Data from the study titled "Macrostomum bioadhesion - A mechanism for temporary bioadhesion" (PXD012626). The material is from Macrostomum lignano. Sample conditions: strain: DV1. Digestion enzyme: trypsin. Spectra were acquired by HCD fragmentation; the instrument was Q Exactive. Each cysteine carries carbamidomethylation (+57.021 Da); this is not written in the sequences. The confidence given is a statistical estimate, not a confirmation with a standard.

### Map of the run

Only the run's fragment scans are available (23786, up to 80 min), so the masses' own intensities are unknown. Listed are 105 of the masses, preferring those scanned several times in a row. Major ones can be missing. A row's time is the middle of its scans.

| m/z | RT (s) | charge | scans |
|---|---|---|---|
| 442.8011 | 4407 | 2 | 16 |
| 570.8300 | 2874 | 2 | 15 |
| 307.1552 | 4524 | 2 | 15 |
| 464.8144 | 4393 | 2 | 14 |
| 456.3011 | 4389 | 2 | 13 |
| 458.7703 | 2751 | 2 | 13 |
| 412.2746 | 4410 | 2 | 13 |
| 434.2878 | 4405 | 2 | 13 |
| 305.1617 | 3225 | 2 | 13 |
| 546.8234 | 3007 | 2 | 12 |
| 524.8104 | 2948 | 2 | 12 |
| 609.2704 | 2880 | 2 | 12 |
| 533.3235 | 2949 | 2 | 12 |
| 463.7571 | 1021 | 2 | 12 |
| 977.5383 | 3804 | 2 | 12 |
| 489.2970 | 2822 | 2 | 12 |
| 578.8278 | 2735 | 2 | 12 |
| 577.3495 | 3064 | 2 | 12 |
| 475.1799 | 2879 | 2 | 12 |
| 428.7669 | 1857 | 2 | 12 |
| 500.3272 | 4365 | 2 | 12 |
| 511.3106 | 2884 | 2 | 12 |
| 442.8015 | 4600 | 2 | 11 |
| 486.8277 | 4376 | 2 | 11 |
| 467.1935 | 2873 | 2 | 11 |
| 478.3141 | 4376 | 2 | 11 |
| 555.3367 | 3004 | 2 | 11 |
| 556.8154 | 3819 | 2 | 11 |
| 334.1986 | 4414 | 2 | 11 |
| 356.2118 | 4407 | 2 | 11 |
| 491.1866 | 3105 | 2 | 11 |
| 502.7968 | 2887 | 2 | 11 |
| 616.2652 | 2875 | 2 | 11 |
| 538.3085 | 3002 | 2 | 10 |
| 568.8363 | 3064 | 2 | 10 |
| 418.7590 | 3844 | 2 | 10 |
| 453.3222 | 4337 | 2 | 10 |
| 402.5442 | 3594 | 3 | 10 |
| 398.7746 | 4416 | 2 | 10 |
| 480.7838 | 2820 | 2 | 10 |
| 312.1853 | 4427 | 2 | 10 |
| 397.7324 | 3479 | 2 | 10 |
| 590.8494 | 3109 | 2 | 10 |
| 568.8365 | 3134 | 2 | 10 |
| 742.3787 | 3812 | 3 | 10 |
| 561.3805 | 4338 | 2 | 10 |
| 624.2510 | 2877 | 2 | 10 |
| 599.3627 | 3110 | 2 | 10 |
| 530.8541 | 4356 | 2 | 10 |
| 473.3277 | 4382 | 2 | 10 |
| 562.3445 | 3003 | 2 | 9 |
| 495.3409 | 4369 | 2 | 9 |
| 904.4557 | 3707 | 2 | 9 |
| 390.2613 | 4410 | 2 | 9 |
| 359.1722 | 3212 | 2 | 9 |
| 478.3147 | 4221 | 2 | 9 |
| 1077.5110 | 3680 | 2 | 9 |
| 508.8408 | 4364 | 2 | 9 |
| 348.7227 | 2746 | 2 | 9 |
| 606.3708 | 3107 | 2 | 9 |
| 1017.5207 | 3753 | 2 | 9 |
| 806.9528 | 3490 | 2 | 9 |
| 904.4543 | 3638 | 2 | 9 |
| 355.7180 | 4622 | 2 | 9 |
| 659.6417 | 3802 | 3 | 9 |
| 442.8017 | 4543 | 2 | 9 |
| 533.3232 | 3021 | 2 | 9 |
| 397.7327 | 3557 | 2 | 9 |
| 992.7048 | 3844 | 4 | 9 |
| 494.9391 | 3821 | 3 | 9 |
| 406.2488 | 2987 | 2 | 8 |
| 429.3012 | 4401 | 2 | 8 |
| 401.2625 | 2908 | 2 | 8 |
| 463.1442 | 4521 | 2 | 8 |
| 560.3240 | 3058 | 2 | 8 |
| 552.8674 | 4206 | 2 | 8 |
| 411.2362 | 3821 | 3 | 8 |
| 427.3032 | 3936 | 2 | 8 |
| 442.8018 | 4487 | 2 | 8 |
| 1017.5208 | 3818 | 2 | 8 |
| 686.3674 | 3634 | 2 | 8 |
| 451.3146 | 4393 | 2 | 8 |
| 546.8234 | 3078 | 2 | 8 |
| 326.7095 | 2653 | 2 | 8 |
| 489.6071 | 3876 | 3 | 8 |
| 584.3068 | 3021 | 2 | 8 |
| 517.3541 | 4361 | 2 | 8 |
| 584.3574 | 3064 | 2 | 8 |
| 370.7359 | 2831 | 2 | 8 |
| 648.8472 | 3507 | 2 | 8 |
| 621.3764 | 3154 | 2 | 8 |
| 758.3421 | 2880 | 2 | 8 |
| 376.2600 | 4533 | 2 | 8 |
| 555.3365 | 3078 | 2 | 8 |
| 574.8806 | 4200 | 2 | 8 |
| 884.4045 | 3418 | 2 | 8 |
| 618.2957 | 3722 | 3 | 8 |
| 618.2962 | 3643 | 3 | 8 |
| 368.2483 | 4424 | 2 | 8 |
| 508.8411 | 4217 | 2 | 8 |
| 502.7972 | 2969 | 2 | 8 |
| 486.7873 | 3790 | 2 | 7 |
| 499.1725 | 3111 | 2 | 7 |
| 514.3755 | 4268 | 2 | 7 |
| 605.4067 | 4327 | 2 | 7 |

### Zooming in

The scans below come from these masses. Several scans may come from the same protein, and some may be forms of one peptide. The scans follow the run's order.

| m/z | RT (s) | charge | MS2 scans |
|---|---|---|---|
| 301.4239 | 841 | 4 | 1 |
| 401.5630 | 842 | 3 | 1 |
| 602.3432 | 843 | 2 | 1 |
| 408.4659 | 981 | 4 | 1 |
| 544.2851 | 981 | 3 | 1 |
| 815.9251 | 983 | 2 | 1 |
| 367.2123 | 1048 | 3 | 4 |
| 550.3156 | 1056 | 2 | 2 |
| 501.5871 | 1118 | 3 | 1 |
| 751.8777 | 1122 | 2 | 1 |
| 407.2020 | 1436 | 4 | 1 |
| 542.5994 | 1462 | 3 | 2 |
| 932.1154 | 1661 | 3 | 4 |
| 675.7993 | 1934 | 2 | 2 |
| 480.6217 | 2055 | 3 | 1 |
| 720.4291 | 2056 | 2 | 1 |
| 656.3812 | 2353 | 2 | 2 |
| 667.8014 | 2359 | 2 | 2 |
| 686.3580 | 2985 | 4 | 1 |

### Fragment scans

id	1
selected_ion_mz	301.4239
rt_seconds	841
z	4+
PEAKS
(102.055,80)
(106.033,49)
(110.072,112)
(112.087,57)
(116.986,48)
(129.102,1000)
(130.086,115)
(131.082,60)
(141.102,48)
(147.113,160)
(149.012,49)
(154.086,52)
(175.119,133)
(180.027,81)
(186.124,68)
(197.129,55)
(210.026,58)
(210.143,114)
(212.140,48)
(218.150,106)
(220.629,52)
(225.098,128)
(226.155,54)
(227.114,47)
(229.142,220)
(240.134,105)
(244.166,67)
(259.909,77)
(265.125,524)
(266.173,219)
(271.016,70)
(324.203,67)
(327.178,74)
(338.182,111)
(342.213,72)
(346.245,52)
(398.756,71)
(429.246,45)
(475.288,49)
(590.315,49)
Assignment: LGGKVSADEKAK
Posterior probability: 90%
From: BiP (A0A1I8H5I1)
Peak labels:
102.06 imm E
129.10 y1-H2O
130.09 y1-NH3
147.11 y1
218.15 y2
229.14 y4-H2O++
346.25 y3
475.29 y4
590.32 y5

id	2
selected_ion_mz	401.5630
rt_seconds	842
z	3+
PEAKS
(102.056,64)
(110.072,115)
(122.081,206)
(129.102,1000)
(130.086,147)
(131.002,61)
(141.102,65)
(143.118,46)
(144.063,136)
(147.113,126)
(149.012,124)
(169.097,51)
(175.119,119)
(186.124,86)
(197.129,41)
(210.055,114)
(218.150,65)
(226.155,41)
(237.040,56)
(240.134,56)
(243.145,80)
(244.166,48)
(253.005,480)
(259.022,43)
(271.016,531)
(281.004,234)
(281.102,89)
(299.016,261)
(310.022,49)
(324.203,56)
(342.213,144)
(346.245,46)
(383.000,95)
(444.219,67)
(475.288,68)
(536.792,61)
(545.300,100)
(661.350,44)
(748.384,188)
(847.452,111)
Same neutral mass as scan 1, in a different charge state and at about the same time. The peaks in common include scan 1's y1, y2, y3 and y4.
Assignment: LGGKVSADEKAK
Posterior probability: 99%
From: BiP (A0A1I8H5I1)
Peak labels:
102.06 imm E
129.10 y1-H2O
130.09 y1-NH3
143.12 a2
147.11 y1
218.15 y2
346.25 y3
475.29 y4
545.30 y11++
661.35 y6
748.38 y7
847.45 y8

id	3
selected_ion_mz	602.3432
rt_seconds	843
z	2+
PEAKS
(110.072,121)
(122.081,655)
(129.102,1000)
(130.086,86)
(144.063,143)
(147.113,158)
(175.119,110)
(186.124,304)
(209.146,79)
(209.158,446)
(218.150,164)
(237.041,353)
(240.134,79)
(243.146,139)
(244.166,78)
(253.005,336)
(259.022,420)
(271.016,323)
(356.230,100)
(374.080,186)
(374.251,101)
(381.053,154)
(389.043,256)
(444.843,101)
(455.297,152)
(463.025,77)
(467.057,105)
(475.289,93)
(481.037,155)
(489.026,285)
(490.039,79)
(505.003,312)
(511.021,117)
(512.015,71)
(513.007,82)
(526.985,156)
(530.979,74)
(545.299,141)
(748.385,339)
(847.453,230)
Assignment: LGGKVSADEKAK isolated at M+1
Posterior probability: 99%
From: BiP (A0A1I8H5I1)
Peak labels:
129.10 y1-H2O
130.09 y1-NH3
147.11 y1
218.15 y2
356.23 b4
455.30 b5
475.29 y4
545.30 y11++
748.39 y7
847.45 y8

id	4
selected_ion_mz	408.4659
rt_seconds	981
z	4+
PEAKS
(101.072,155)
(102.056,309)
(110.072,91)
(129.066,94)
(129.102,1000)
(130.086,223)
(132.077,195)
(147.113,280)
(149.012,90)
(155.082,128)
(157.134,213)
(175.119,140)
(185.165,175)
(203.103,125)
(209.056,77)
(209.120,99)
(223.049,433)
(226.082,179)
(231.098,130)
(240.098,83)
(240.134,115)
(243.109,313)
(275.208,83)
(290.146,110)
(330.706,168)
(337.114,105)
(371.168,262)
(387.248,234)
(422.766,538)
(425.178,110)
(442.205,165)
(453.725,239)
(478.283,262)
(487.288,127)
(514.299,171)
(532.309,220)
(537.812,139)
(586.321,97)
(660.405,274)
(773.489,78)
Assignment: NQQADTEALKEQKK
Posterior probability: 99%
From: BiP (A0A1I8H5I1)
Peak labels:
101.07 imm Q
102.06 imm E
129.10 y1-H2O
130.09 y1-NH3
147.11 y1
203.10 TE-CO internal
226.08 b2-NH3
231.10 TE internal
243.11 b2
275.21 y2
330.71 y5++
371.17 b3
387.25 y6++
422.77 y7++
425.18 b4-NH3
442.21 b4
478.28 y8-H2O++
487.29 y8++
514.30 y4-H2O
532.31 y4
537.81 y9++
586.32 y10-H2O++
660.41 y5
773.49 y6

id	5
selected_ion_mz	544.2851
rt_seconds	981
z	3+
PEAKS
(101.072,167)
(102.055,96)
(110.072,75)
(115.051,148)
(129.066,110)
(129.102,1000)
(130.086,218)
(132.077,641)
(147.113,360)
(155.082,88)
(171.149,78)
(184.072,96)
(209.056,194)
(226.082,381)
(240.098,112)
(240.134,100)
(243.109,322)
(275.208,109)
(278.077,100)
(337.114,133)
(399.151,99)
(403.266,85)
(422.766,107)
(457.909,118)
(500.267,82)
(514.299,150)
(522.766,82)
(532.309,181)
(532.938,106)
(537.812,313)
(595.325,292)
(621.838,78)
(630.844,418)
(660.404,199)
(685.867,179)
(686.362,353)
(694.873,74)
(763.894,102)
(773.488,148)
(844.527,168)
Same neutral mass as scan 4, in a different charge state and at about the same time. Shared peaks include scan 4's b2, y1, y2, y4, y5, y6, y7++ and y9++.
Assignment: NQQADTEALKEQKK
Posterior probability: 99%
From: BiP (A0A1I8H5I1)
Peak labels:
101.07 imm Q
102.06 imm E
129.10 y1-H2O
130.09 y1-NH3
147.11 y1
226.08 b2-NH3
243.11 b2
275.21 y2
403.27 y3
422.77 y7++
514.30 y4-H2O
532.31 y4
537.81 y9++
595.33 y10++
621.84 y11-H2O++
630.84 y11++
660.40 y5
685.87 y12-H2O++
686.36 y12-NH3++
694.87 y12++
773.49 y6
844.53 y7

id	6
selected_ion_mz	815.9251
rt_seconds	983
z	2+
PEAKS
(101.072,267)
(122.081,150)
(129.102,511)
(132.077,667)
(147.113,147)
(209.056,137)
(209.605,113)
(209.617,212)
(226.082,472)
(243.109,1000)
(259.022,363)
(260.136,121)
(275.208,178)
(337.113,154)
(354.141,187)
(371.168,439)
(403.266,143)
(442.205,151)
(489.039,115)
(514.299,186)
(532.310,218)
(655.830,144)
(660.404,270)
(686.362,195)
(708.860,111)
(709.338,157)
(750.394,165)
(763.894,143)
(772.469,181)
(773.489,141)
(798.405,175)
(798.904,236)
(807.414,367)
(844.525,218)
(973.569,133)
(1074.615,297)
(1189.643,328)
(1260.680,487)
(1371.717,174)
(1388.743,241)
Same neutral mass as scan 4, at another charge and at about the same time. Shared peaks include scan 4's b2, b3, b4, y1, y2, y4, y5 and y6.
Assignment: NQQADTEALKEQKK
Posterior probability: 99%
From: BiP (A0A1I8H5I1)
Peak labels:
101.07 imm Q
129.10 y1-H2O
147.11 y1
226.08 b2-NH3
243.11 b2
275.21 y2
354.14 b3-NH3
371.17 b3
403.27 y3
442.21 b4
514.30 y4-H2O
532.31 y4
660.40 y5
686.36 y12-NH3++
750.39 y13-NH3++
773.49 y6
807.41 parent-NH3++
844.53 y7
973.57 y8
1074.62 y9
1189.64 y10
1260.68 y11
1371.72 y12-NH3
1388.74 y12

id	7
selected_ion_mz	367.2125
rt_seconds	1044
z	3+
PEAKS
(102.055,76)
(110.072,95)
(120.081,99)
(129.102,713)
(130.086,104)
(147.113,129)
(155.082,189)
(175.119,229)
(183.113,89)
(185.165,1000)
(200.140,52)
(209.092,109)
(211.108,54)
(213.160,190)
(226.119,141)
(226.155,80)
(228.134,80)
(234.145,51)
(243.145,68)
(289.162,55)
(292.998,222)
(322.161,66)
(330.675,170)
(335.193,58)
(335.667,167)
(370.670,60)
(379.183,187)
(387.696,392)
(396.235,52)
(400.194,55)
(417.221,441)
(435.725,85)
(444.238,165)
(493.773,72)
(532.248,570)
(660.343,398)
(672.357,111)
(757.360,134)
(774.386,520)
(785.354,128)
Assignment: IVINKDQNR
Posterior probability: 99%
From: BiP (A0A1I8H5I1)
Peak labels:
175.12 y1
185.17 a2
200.14 IN-CO internal
213.16 b2
228.13 IN internal
243.15 NK internal
289.16 y2
322.16 y5-NH3++
330.68 y5++
379.18 y6-NH3++
387.70 y6++
400.19 y3-NH3
417.22 y3
435.73 y7-NH3++
444.24 y7++
493.77 y8++
532.25 y4
660.34 y5
757.36 y6-NH3
774.39 y6

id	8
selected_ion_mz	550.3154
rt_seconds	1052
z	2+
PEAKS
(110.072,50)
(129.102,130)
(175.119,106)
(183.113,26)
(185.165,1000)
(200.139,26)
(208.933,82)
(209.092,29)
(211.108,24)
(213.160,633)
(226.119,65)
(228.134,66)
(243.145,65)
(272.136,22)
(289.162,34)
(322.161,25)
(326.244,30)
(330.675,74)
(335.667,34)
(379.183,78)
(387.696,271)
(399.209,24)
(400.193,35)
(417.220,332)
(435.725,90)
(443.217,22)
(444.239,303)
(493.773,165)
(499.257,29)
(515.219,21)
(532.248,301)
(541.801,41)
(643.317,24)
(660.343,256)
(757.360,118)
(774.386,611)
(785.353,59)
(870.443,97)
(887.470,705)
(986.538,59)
Same neutral mass as scan 7, at another charge and at about the same time. Shared peaks include scan 7's y3, y4, y5, y5++, y6, y6++, y7++ and y8++.
Assignment: IVINKDQNR
Posterior probability: 99%
From: BiP (A0A1I8H5I1)
Peak labels:
175.12 y1
185.17 a2
200.14 IN-CO internal
213.16 b2
228.13 IN internal
243.15 NK internal
272.14 y2-NH3
289.16 y2
322.16 y5-NH3++
326.24 b3
330.68 y5++
379.18 y6-NH3++
387.70 y6++
399.21 y3-H2O
400.19 y3-NH3
417.22 y3
435.73 y7-NH3++
444.24 y7++
493.77 y8++
515.22 y4-NH3
532.25 y4
541.80 parent-NH3++
643.32 y5-NH3
660.34 y5
757.36 y6-NH3
774.39 y6
870.44 y7-NH3
887.47 y7
986.54 y8

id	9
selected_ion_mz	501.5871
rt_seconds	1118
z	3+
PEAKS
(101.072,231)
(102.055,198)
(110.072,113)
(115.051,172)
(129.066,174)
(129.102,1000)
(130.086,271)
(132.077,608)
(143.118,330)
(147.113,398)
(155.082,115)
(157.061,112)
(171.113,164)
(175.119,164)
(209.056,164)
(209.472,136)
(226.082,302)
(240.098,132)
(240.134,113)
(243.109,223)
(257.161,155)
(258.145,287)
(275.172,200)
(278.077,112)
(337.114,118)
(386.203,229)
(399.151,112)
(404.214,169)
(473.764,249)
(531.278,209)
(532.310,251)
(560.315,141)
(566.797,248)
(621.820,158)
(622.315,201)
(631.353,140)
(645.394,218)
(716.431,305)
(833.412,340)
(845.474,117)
Compared with scan 5, the neutral mass is about 128.09 Da lighter. The peaks in common include that scan's b2 and y1. Shifted by that mass: that scan's y3 to 275.17 (y2 here), y4 to 404.21 (y3 here), y5 to 532.31 (y4 here), y6 to 645.39 (y5 here), y7 to 716.43 (y6 here).
Assignment: NQQADTEALKEQK
Posterior probability: 99%
From: BiP (A0A1I8H5I1)
Peak labels:
101.07 imm Q
102.06 imm E
129.10 y1-H2O
130.09 y1-NH3
147.11 y1
226.08 b2-NH3
243.11 b2
257.16 y2-H2O
258.15 y2-NH3
275.17 y2
386.20 y3-H2O
404.21 y3
473.76 y8++
531.28 y9++
532.31 y4
566.80 y10++
621.82 y11-H2O++
622.32 y11-NH3++
645.39 y5
716.43 y6
845.47 y7

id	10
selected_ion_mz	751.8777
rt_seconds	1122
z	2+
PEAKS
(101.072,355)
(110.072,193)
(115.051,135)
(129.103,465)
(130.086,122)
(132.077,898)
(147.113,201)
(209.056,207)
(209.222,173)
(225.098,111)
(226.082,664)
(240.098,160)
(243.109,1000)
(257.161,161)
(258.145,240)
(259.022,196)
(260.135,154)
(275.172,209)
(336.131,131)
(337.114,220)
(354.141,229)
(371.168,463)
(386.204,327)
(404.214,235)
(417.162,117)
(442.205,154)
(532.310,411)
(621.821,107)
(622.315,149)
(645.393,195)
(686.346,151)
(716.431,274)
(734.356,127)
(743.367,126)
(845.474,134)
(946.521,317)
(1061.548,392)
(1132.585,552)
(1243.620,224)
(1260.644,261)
Same neutral mass as scan 9, at another charge and at about the same time. Recurring here: that scan's b2, y1, y2, y3, y4, y5, y6 and y7.
Assignment: NQQADTEALKEQK
Posterior probability: 99%
From: BiP (A0A1I8H5I1)
Peak labels:
101.07 imm Q
129.10 y1-H2O
130.09 y1-NH3
147.11 y1
225.10 b2-H2O
226.08 b2-NH3
243.11 b2
257.16 y2-H2O
258.15 y2-NH3
275.17 y2
354.14 b3-NH3
371.17 b3
386.20 y3-H2O
404.21 y3
417.16 ADTE internal
442.21 b4
532.31 y4
621.82 y11-H2O++
622.32 y11-NH3++
645.39 y5
686.35 y12-NH3++
716.43 y6
743.37 parent-NH3++
845.47 y7
946.52 y8
1061.55 y9
1132.59 y10
1243.62 y11-NH3
1260.64 y11

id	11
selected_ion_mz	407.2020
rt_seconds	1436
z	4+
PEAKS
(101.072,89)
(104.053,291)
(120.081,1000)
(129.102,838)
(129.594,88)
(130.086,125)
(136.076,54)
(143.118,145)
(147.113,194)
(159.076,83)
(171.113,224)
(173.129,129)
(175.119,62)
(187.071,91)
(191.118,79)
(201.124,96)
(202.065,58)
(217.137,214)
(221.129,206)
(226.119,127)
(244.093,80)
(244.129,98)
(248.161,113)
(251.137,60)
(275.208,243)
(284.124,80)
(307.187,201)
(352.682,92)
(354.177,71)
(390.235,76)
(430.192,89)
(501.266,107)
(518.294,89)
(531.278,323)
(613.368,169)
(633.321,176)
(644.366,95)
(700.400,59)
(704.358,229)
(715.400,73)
Assignment: MIKDADTFADQDKK
Posterior probability: 90%
From: BiP (A0A1I8H5I1)
Peak labels:
101.07 imm Q
104.05 imm M
120.08 imm F
129.10 y1-H2O
129.59 y2-NH3++
130.09 y1-NH3
147.11 y1
159.08 DA-CO internal
187.07 DA internal
217.14 a2
244.09 DQ internal
244.13 KD internal
251.14 y4-NH3++
275.21 y2
352.68 y6++
390.24 y3
430.19 KDAD internal
501.27 y4-NH3
518.29 y4
633.32 y5
704.36 y6

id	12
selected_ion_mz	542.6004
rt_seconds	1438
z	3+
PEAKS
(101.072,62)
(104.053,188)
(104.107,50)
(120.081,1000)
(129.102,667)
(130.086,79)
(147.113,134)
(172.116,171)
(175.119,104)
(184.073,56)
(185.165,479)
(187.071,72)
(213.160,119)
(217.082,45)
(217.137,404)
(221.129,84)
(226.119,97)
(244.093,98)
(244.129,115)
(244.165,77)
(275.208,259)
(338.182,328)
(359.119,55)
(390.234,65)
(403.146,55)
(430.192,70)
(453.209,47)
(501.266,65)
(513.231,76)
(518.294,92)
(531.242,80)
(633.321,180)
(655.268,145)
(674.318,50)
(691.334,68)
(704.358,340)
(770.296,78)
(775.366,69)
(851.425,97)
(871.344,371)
Same neutral mass as scan 11, in a different charge state and at about the same time. Recurring here: that scan's y1, y2, y3, y4, y5 and y6.
Assignment: MIKDADTFADQDKK
Posterior probability: 99%
From: BiP (A0A1I8H5I1)
Peak labels:
101.07 imm Q
104.05 imm M
120.08 imm F
129.10 y1-H2O
130.09 y1-NH3
147.11 y1
187.07 DA internal
217.08 DT internal
217.14 a2
244.09 DQ internal
244.13 KD internal
275.21 y2
359.12 DQD internal
390.23 y3
403.15 DADT internal
430.19 KDAD internal
453.21 b8-NH3++
501.27 y4-NH3
518.29 y4
633.32 y5
674.32 b6
691.33 y12++
704.36 y6
775.37 b7
851.43 y7

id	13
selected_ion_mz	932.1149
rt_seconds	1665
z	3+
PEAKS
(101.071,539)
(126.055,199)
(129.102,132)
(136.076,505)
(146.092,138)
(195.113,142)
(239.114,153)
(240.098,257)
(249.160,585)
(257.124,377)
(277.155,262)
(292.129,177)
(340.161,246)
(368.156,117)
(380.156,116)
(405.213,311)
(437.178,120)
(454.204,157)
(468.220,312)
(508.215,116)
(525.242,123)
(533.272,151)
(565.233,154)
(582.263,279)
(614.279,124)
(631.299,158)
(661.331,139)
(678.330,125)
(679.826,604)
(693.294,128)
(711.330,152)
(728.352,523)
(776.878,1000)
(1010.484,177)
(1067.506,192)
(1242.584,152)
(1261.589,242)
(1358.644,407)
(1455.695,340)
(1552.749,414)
Assignment: LYQQQGGPGGQQPPPPGGEKDSSKDEL
Posterior probability: 90%
From: BiP (A0A1I8H5I1)
Peak labels:
101.07 imm Q
136.08 imm Y
195.11 PP internal
249.16 a2
257.12 QQ internal
277.16 b2
292.13 YQ internal
340.16 QGGP internal
405.21 b3
468.22 PGGQQ internal
533.27 b4
631.30 y12++
661.33 b5
678.33 y6
679.83 y13++
728.35 y14++
776.88 y15++
1010.48 y20++
1067.51 y22++
1242.58 b12
1261.59 y12
1358.64 y13
1455.70 y14
1552.75 y15

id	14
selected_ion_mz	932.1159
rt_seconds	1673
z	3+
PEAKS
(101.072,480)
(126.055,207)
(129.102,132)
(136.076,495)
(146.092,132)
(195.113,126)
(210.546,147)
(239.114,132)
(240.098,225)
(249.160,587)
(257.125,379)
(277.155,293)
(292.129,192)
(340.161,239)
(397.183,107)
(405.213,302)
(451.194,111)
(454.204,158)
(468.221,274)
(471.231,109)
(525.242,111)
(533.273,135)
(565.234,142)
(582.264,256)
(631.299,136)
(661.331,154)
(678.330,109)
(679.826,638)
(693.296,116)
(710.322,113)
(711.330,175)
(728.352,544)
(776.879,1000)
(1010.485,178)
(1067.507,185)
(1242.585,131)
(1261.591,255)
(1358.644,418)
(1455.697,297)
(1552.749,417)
Same precursor as scan 13 and at about the same time. Recurring here: scan 13's y13, y13++, y14, y14++, y15, y15++, y20++ and y22++.
Assignment: LYQQQGGPGGQQPPPPGGEKDSSKDEL
Posterior probability: 90%
From: BiP (A0A1I8H5I1)
Peak labels:
101.07 imm Q
136.08 imm Y
195.11 PP internal
249.16 a2
257.13 QQ internal
277.16 b2
292.13 YQ internal
340.16 QGGP internal
397.18 y7++
405.21 b3
468.22 PGGQQ internal
533.27 b4
631.30 y12++
661.33 b5
678.33 y6
679.83 y13++
728.35 y14++
776.88 y15++
1010.49 y20++
1067.51 y22++
1242.59 b12
1261.59 y12
1358.64 y13
1455.70 y14
1552.75 y15

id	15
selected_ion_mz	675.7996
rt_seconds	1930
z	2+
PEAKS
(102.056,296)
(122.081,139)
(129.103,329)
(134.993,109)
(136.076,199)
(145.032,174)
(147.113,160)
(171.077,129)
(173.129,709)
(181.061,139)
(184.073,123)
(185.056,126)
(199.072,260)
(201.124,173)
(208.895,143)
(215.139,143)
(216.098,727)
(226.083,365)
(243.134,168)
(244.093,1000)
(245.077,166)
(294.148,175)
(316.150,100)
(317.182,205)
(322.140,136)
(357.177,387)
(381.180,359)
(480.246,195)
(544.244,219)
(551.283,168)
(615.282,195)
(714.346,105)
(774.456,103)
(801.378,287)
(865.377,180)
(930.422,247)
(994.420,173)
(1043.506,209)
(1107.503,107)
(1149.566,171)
Assignment: NELESYAYSM(ox)K
Posterior probability: 99%
From: BiP (A0A1I8H5I1)
Peak labels:
102.06 imm E
129.10 y1-H2O
136.08 imm Y
147.11 y1
215.14 EL-CO internal
216.10 a2
226.08 b2-H2O
243.13 EL internal
244.09 b2
294.15 y2
317.18 y3-CH4SO
322.14 SYA internal
357.18 b3
381.18 y3
480.25 y4-CH4SO
544.24 y4
551.28 y5-CH4SO
615.28 y5
714.35 y6-CH4SO
801.38 y7-CH4SO
865.38 y7
930.42 y8-CH4SO
994.42 y8
1043.51 y9-CH4SO
1107.50 y9

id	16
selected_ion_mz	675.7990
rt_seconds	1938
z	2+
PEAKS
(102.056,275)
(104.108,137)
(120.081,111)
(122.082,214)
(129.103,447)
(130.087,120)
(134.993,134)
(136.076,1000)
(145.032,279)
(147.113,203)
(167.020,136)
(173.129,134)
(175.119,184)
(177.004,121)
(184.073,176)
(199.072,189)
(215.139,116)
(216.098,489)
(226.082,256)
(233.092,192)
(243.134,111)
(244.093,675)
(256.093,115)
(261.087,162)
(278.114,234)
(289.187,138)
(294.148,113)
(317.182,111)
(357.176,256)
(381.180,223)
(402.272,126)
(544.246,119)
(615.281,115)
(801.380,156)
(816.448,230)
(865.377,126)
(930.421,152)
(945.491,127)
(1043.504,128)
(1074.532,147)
The same precursor as scan 15 and at about the same time. Shared peaks include scan 15's b2, b3, y1, y2, y3, y4, y5 and y7.
Assignment: NELESYAYSM(ox)K
Posterior probability: 99%
From: BiP (A0A1I8H5I1)
Peak labels:
102.06 imm E
129.10 y1-H2O
130.09 y1-NH3
136.08 imm Y
147.11 y1
215.14 EL-CO internal
216.10 a2
226.08 b2-H2O
243.13 EL internal
244.09 b2
294.15 y2
317.18 y3-CH4SO
357.18 b3
381.18 y3
544.25 y4
615.28 y5
801.38 y7-CH4SO
865.38 y7
930.42 y8-CH4SO
1043.50 y9-CH4SO
Probably co-isolated: YNEEGDIELAAK/2 at m/z 676.32, with b2 278.11, y3 289.19, y4 402.27, y8 816.45, y9 945.49, y10 1074.53

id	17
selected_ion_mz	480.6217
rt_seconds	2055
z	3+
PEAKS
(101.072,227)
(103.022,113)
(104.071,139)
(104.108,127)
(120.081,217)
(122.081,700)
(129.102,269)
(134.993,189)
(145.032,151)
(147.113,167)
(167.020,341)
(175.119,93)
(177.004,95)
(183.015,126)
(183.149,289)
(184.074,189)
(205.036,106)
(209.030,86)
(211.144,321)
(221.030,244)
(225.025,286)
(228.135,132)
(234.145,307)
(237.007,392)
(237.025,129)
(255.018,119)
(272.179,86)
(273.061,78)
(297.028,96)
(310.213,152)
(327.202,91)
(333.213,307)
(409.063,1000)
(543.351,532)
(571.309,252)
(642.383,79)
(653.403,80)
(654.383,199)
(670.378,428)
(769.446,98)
Assignment: KELEAVVQPIVSK
Posterior probability: 99%
From: BiP (A0A1I8H5I1)
Peak labels:
101.07 imm Q
129.10 y1-H2O
147.11 y1
234.15 y2
272.18 y5++
310.21 PIV internal
327.20 y6-H2O++
333.21 y3
543.35 y5
571.31 b5
642.38 a6
653.40 y6-H2O
654.38 y6-NH3
670.38 b6
769.45 b7

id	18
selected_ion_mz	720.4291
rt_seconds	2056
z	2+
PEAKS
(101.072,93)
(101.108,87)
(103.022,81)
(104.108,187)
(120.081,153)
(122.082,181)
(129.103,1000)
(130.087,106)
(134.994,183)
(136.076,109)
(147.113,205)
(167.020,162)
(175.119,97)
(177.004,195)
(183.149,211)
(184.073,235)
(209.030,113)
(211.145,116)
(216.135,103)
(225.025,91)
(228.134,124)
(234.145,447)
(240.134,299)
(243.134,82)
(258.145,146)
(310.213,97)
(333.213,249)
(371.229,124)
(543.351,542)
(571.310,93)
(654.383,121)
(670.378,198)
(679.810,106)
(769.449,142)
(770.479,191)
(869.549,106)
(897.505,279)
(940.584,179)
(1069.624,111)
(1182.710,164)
Same neutral mass as scan 17, at another charge and at about the same time. The peaks in common include that scan's b5, b6, b7, y1, y2, y3 and y5.
Assignment: KELEAVVQPIVSK
Posterior probability: 99%
From: BiP (A0A1I8H5I1)
Peak labels:
101.07 imm Q
101.11 a1
129.10 y1-H2O
130.09 y1-NH3
147.11 y1
183.15 PI-CO internal
211.15 PI internal
216.14 y2-H2O
228.13 VQ internal
234.15 y2
240.13 b2-H2O
243.13 EL internal
258.15 b2
310.21 PIV internal
333.21 y3
371.23 b3
543.35 y5
571.31 b5
654.38 y6-NH3
670.38 b6
769.45 b7
770.48 y7
869.55 y8
897.51 b8
940.58 y9
1069.62 y10
1182.71 y11

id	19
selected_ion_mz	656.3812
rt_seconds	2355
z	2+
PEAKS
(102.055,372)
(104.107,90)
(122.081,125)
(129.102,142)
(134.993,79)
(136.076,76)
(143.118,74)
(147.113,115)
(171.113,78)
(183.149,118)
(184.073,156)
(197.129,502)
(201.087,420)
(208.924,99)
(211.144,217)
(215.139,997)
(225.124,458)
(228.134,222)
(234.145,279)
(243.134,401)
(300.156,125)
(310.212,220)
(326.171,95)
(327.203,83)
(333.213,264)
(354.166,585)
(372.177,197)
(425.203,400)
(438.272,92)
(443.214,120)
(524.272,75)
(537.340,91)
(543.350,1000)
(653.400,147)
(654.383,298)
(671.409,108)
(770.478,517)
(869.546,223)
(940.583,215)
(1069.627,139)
Compared with scan 17, the neutral mass is about 128.10 Da lighter. Recurring here: that scan's y1, y2, y3 and y5. Shifted by that mass: that scan's b5 to 443.21 (b4 here).
Assignment: ELEAVVQPIVSK
Posterior probability: 99%
From: BiP (A0A1I8H5I1)
Peak labels:
102.06 a1
129.10 y1-H2O
143.12 AV-CO internal
147.11 y1
171.11 AV internal
183.15 PI-CO internal
201.09 EA internal
211.14 PI internal
215.14 a2
225.12 b2-H2O
228.13 VQ internal
234.15 y2
243.13 b2
300.16 EAV internal
310.21 PIV internal
327.20 y6-H2O++
333.21 y3
354.17 b3-H2O
372.18 b3
425.20 b4-H2O
438.27 VQPI internal
443.21 b4
524.27 b5-H2O
543.35 y5
653.40 y6-H2O
654.38 y6-NH3
671.41 y6
770.48 y7
869.55 y8
940.58 y9
1069.63 y10

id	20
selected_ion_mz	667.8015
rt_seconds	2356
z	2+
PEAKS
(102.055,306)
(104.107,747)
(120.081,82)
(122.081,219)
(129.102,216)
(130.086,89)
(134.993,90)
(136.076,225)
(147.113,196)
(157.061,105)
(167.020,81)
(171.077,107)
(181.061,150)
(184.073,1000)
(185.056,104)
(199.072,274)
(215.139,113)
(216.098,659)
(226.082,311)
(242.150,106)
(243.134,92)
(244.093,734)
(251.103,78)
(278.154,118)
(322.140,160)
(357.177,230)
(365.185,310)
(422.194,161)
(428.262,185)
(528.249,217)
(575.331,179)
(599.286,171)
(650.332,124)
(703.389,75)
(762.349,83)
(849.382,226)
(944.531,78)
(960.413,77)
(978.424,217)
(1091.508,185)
Against scan 16, this peptide measures about 15.99 Da lighter. The peaks in common include that scan's b2, b3 and y1. Moved by the same mass: scan 16's y2 to 278.15, y3 to 365.19, y4 to 528.25, y5 to 599.29, y7 to 849.38.
Assignment: NELESYAYSMK
Posterior probability: 99%
From: BiP (A0A1I8H5I1)
Peak labels:
102.06 imm E
129.10 y1-H2O
130.09 y1-NH3
136.08 imm Y
147.11 y1
215.14 EL-CO internal
216.10 a2
226.08 b2-H2O
243.13 EL internal
244.09 b2
251.10 SY internal
278.15 y2
322.14 SYA internal
357.18 b3
365.19 y3
528.25 y4
599.29 y5
762.35 y6
849.38 y7
960.41 y8-H2O
978.42 y8
1091.51 y9

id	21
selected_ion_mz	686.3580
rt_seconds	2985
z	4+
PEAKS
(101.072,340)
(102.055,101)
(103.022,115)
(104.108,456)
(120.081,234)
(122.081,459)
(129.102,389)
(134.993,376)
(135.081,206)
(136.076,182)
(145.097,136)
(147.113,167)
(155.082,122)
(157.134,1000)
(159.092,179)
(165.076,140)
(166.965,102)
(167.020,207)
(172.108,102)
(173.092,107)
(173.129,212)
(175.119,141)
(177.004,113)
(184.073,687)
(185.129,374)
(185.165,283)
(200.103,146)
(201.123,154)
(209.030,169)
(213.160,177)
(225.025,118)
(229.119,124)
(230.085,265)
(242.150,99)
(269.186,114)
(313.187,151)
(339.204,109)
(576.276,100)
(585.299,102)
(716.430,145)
Assignment: AIQAAIDWLEKNQQADTEALKEQK isolated at M+1
Posterior probability: 45%
Alternatives: AIQAAIDWLEKN(deam)QQADTEALKEQK (10%); another sequence or form (45%)
A deamidated peptide is hard to tell from a heavier isotope of the unmodified one.
From: BiP (A0A1I8H5I1), if the peptide is right
Peak labels, assuming the first:
101.07 imm Q
102.06 imm E
129.10 y1-H2O
147.11 y1
157.13 a2
159.09 imm W
185.13 b2
313.19 b3
716.43 y6

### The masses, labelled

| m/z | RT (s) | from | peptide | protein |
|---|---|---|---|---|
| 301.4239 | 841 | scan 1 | LGGKVSADEKAK | BiP (A0A1I8H5I1) |
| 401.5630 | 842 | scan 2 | LGGKVSADEKAK | BiP (A0A1I8H5I1) |
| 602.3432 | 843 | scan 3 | LGGKVSADEKAK isolated at M+1 | BiP (A0A1I8H5I1) |
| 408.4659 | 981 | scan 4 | NQQADTEALKEQKK | BiP (A0A1I8H5I1) |
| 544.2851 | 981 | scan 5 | NQQADTEALKEQKK | BiP (A0A1I8H5I1) |
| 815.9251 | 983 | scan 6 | NQQADTEALKEQKK | BiP (A0A1I8H5I1) |
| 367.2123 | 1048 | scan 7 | IVINKDQNR | BiP (A0A1I8H5I1) |
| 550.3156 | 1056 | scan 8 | IVINKDQNR | BiP (A0A1I8H5I1) |
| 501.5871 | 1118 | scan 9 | NQQADTEALKEQK | BiP (A0A1I8H5I1) |
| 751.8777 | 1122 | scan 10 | NQQADTEALKEQK | BiP (A0A1I8H5I1) |
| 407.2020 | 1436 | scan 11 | MIKDADTFADQDKK | BiP (A0A1I8H5I1) |
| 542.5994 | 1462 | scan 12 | MIKDADTFADQDKK | BiP (A0A1I8H5I1) |
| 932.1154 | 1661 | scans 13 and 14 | LYQQQGGPGGQQPPPPGGEKDSSKDEL | BiP (A0A1I8H5I1) |
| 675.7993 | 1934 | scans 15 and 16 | NELESYAYSM(ox)K | BiP (A0A1I8H5I1) |
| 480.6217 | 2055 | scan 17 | KELEAVVQPIVSK | BiP (A0A1I8H5I1) |
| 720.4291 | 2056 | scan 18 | KELEAVVQPIVSK | BiP (A0A1I8H5I1) |
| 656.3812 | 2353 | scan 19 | ELEAVVQPIVSK | BiP (A0A1I8H5I1) |
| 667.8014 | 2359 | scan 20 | NELESYAYSMK | BiP (A0A1I8H5I1) |
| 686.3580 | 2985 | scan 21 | AIQAAIDWLEKNQQADTEALKEQK isolated at M+1 (only a guess) | BiP (A0A1I8H5I1), if the peptide is right |

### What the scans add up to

- Scans 1, 2, 3, 4, 5, 6, 7, 8, 9, 10, 11, 12, 13, 14, 15, 16, 17, 18, 19 and 20: 9 peptides of BiP (A0A1I8H5I1). These scans cover residues 543-551, 560-573, 582-592, 601-612 and 627-679 of its 679 residues. Scan 21 may belong here too.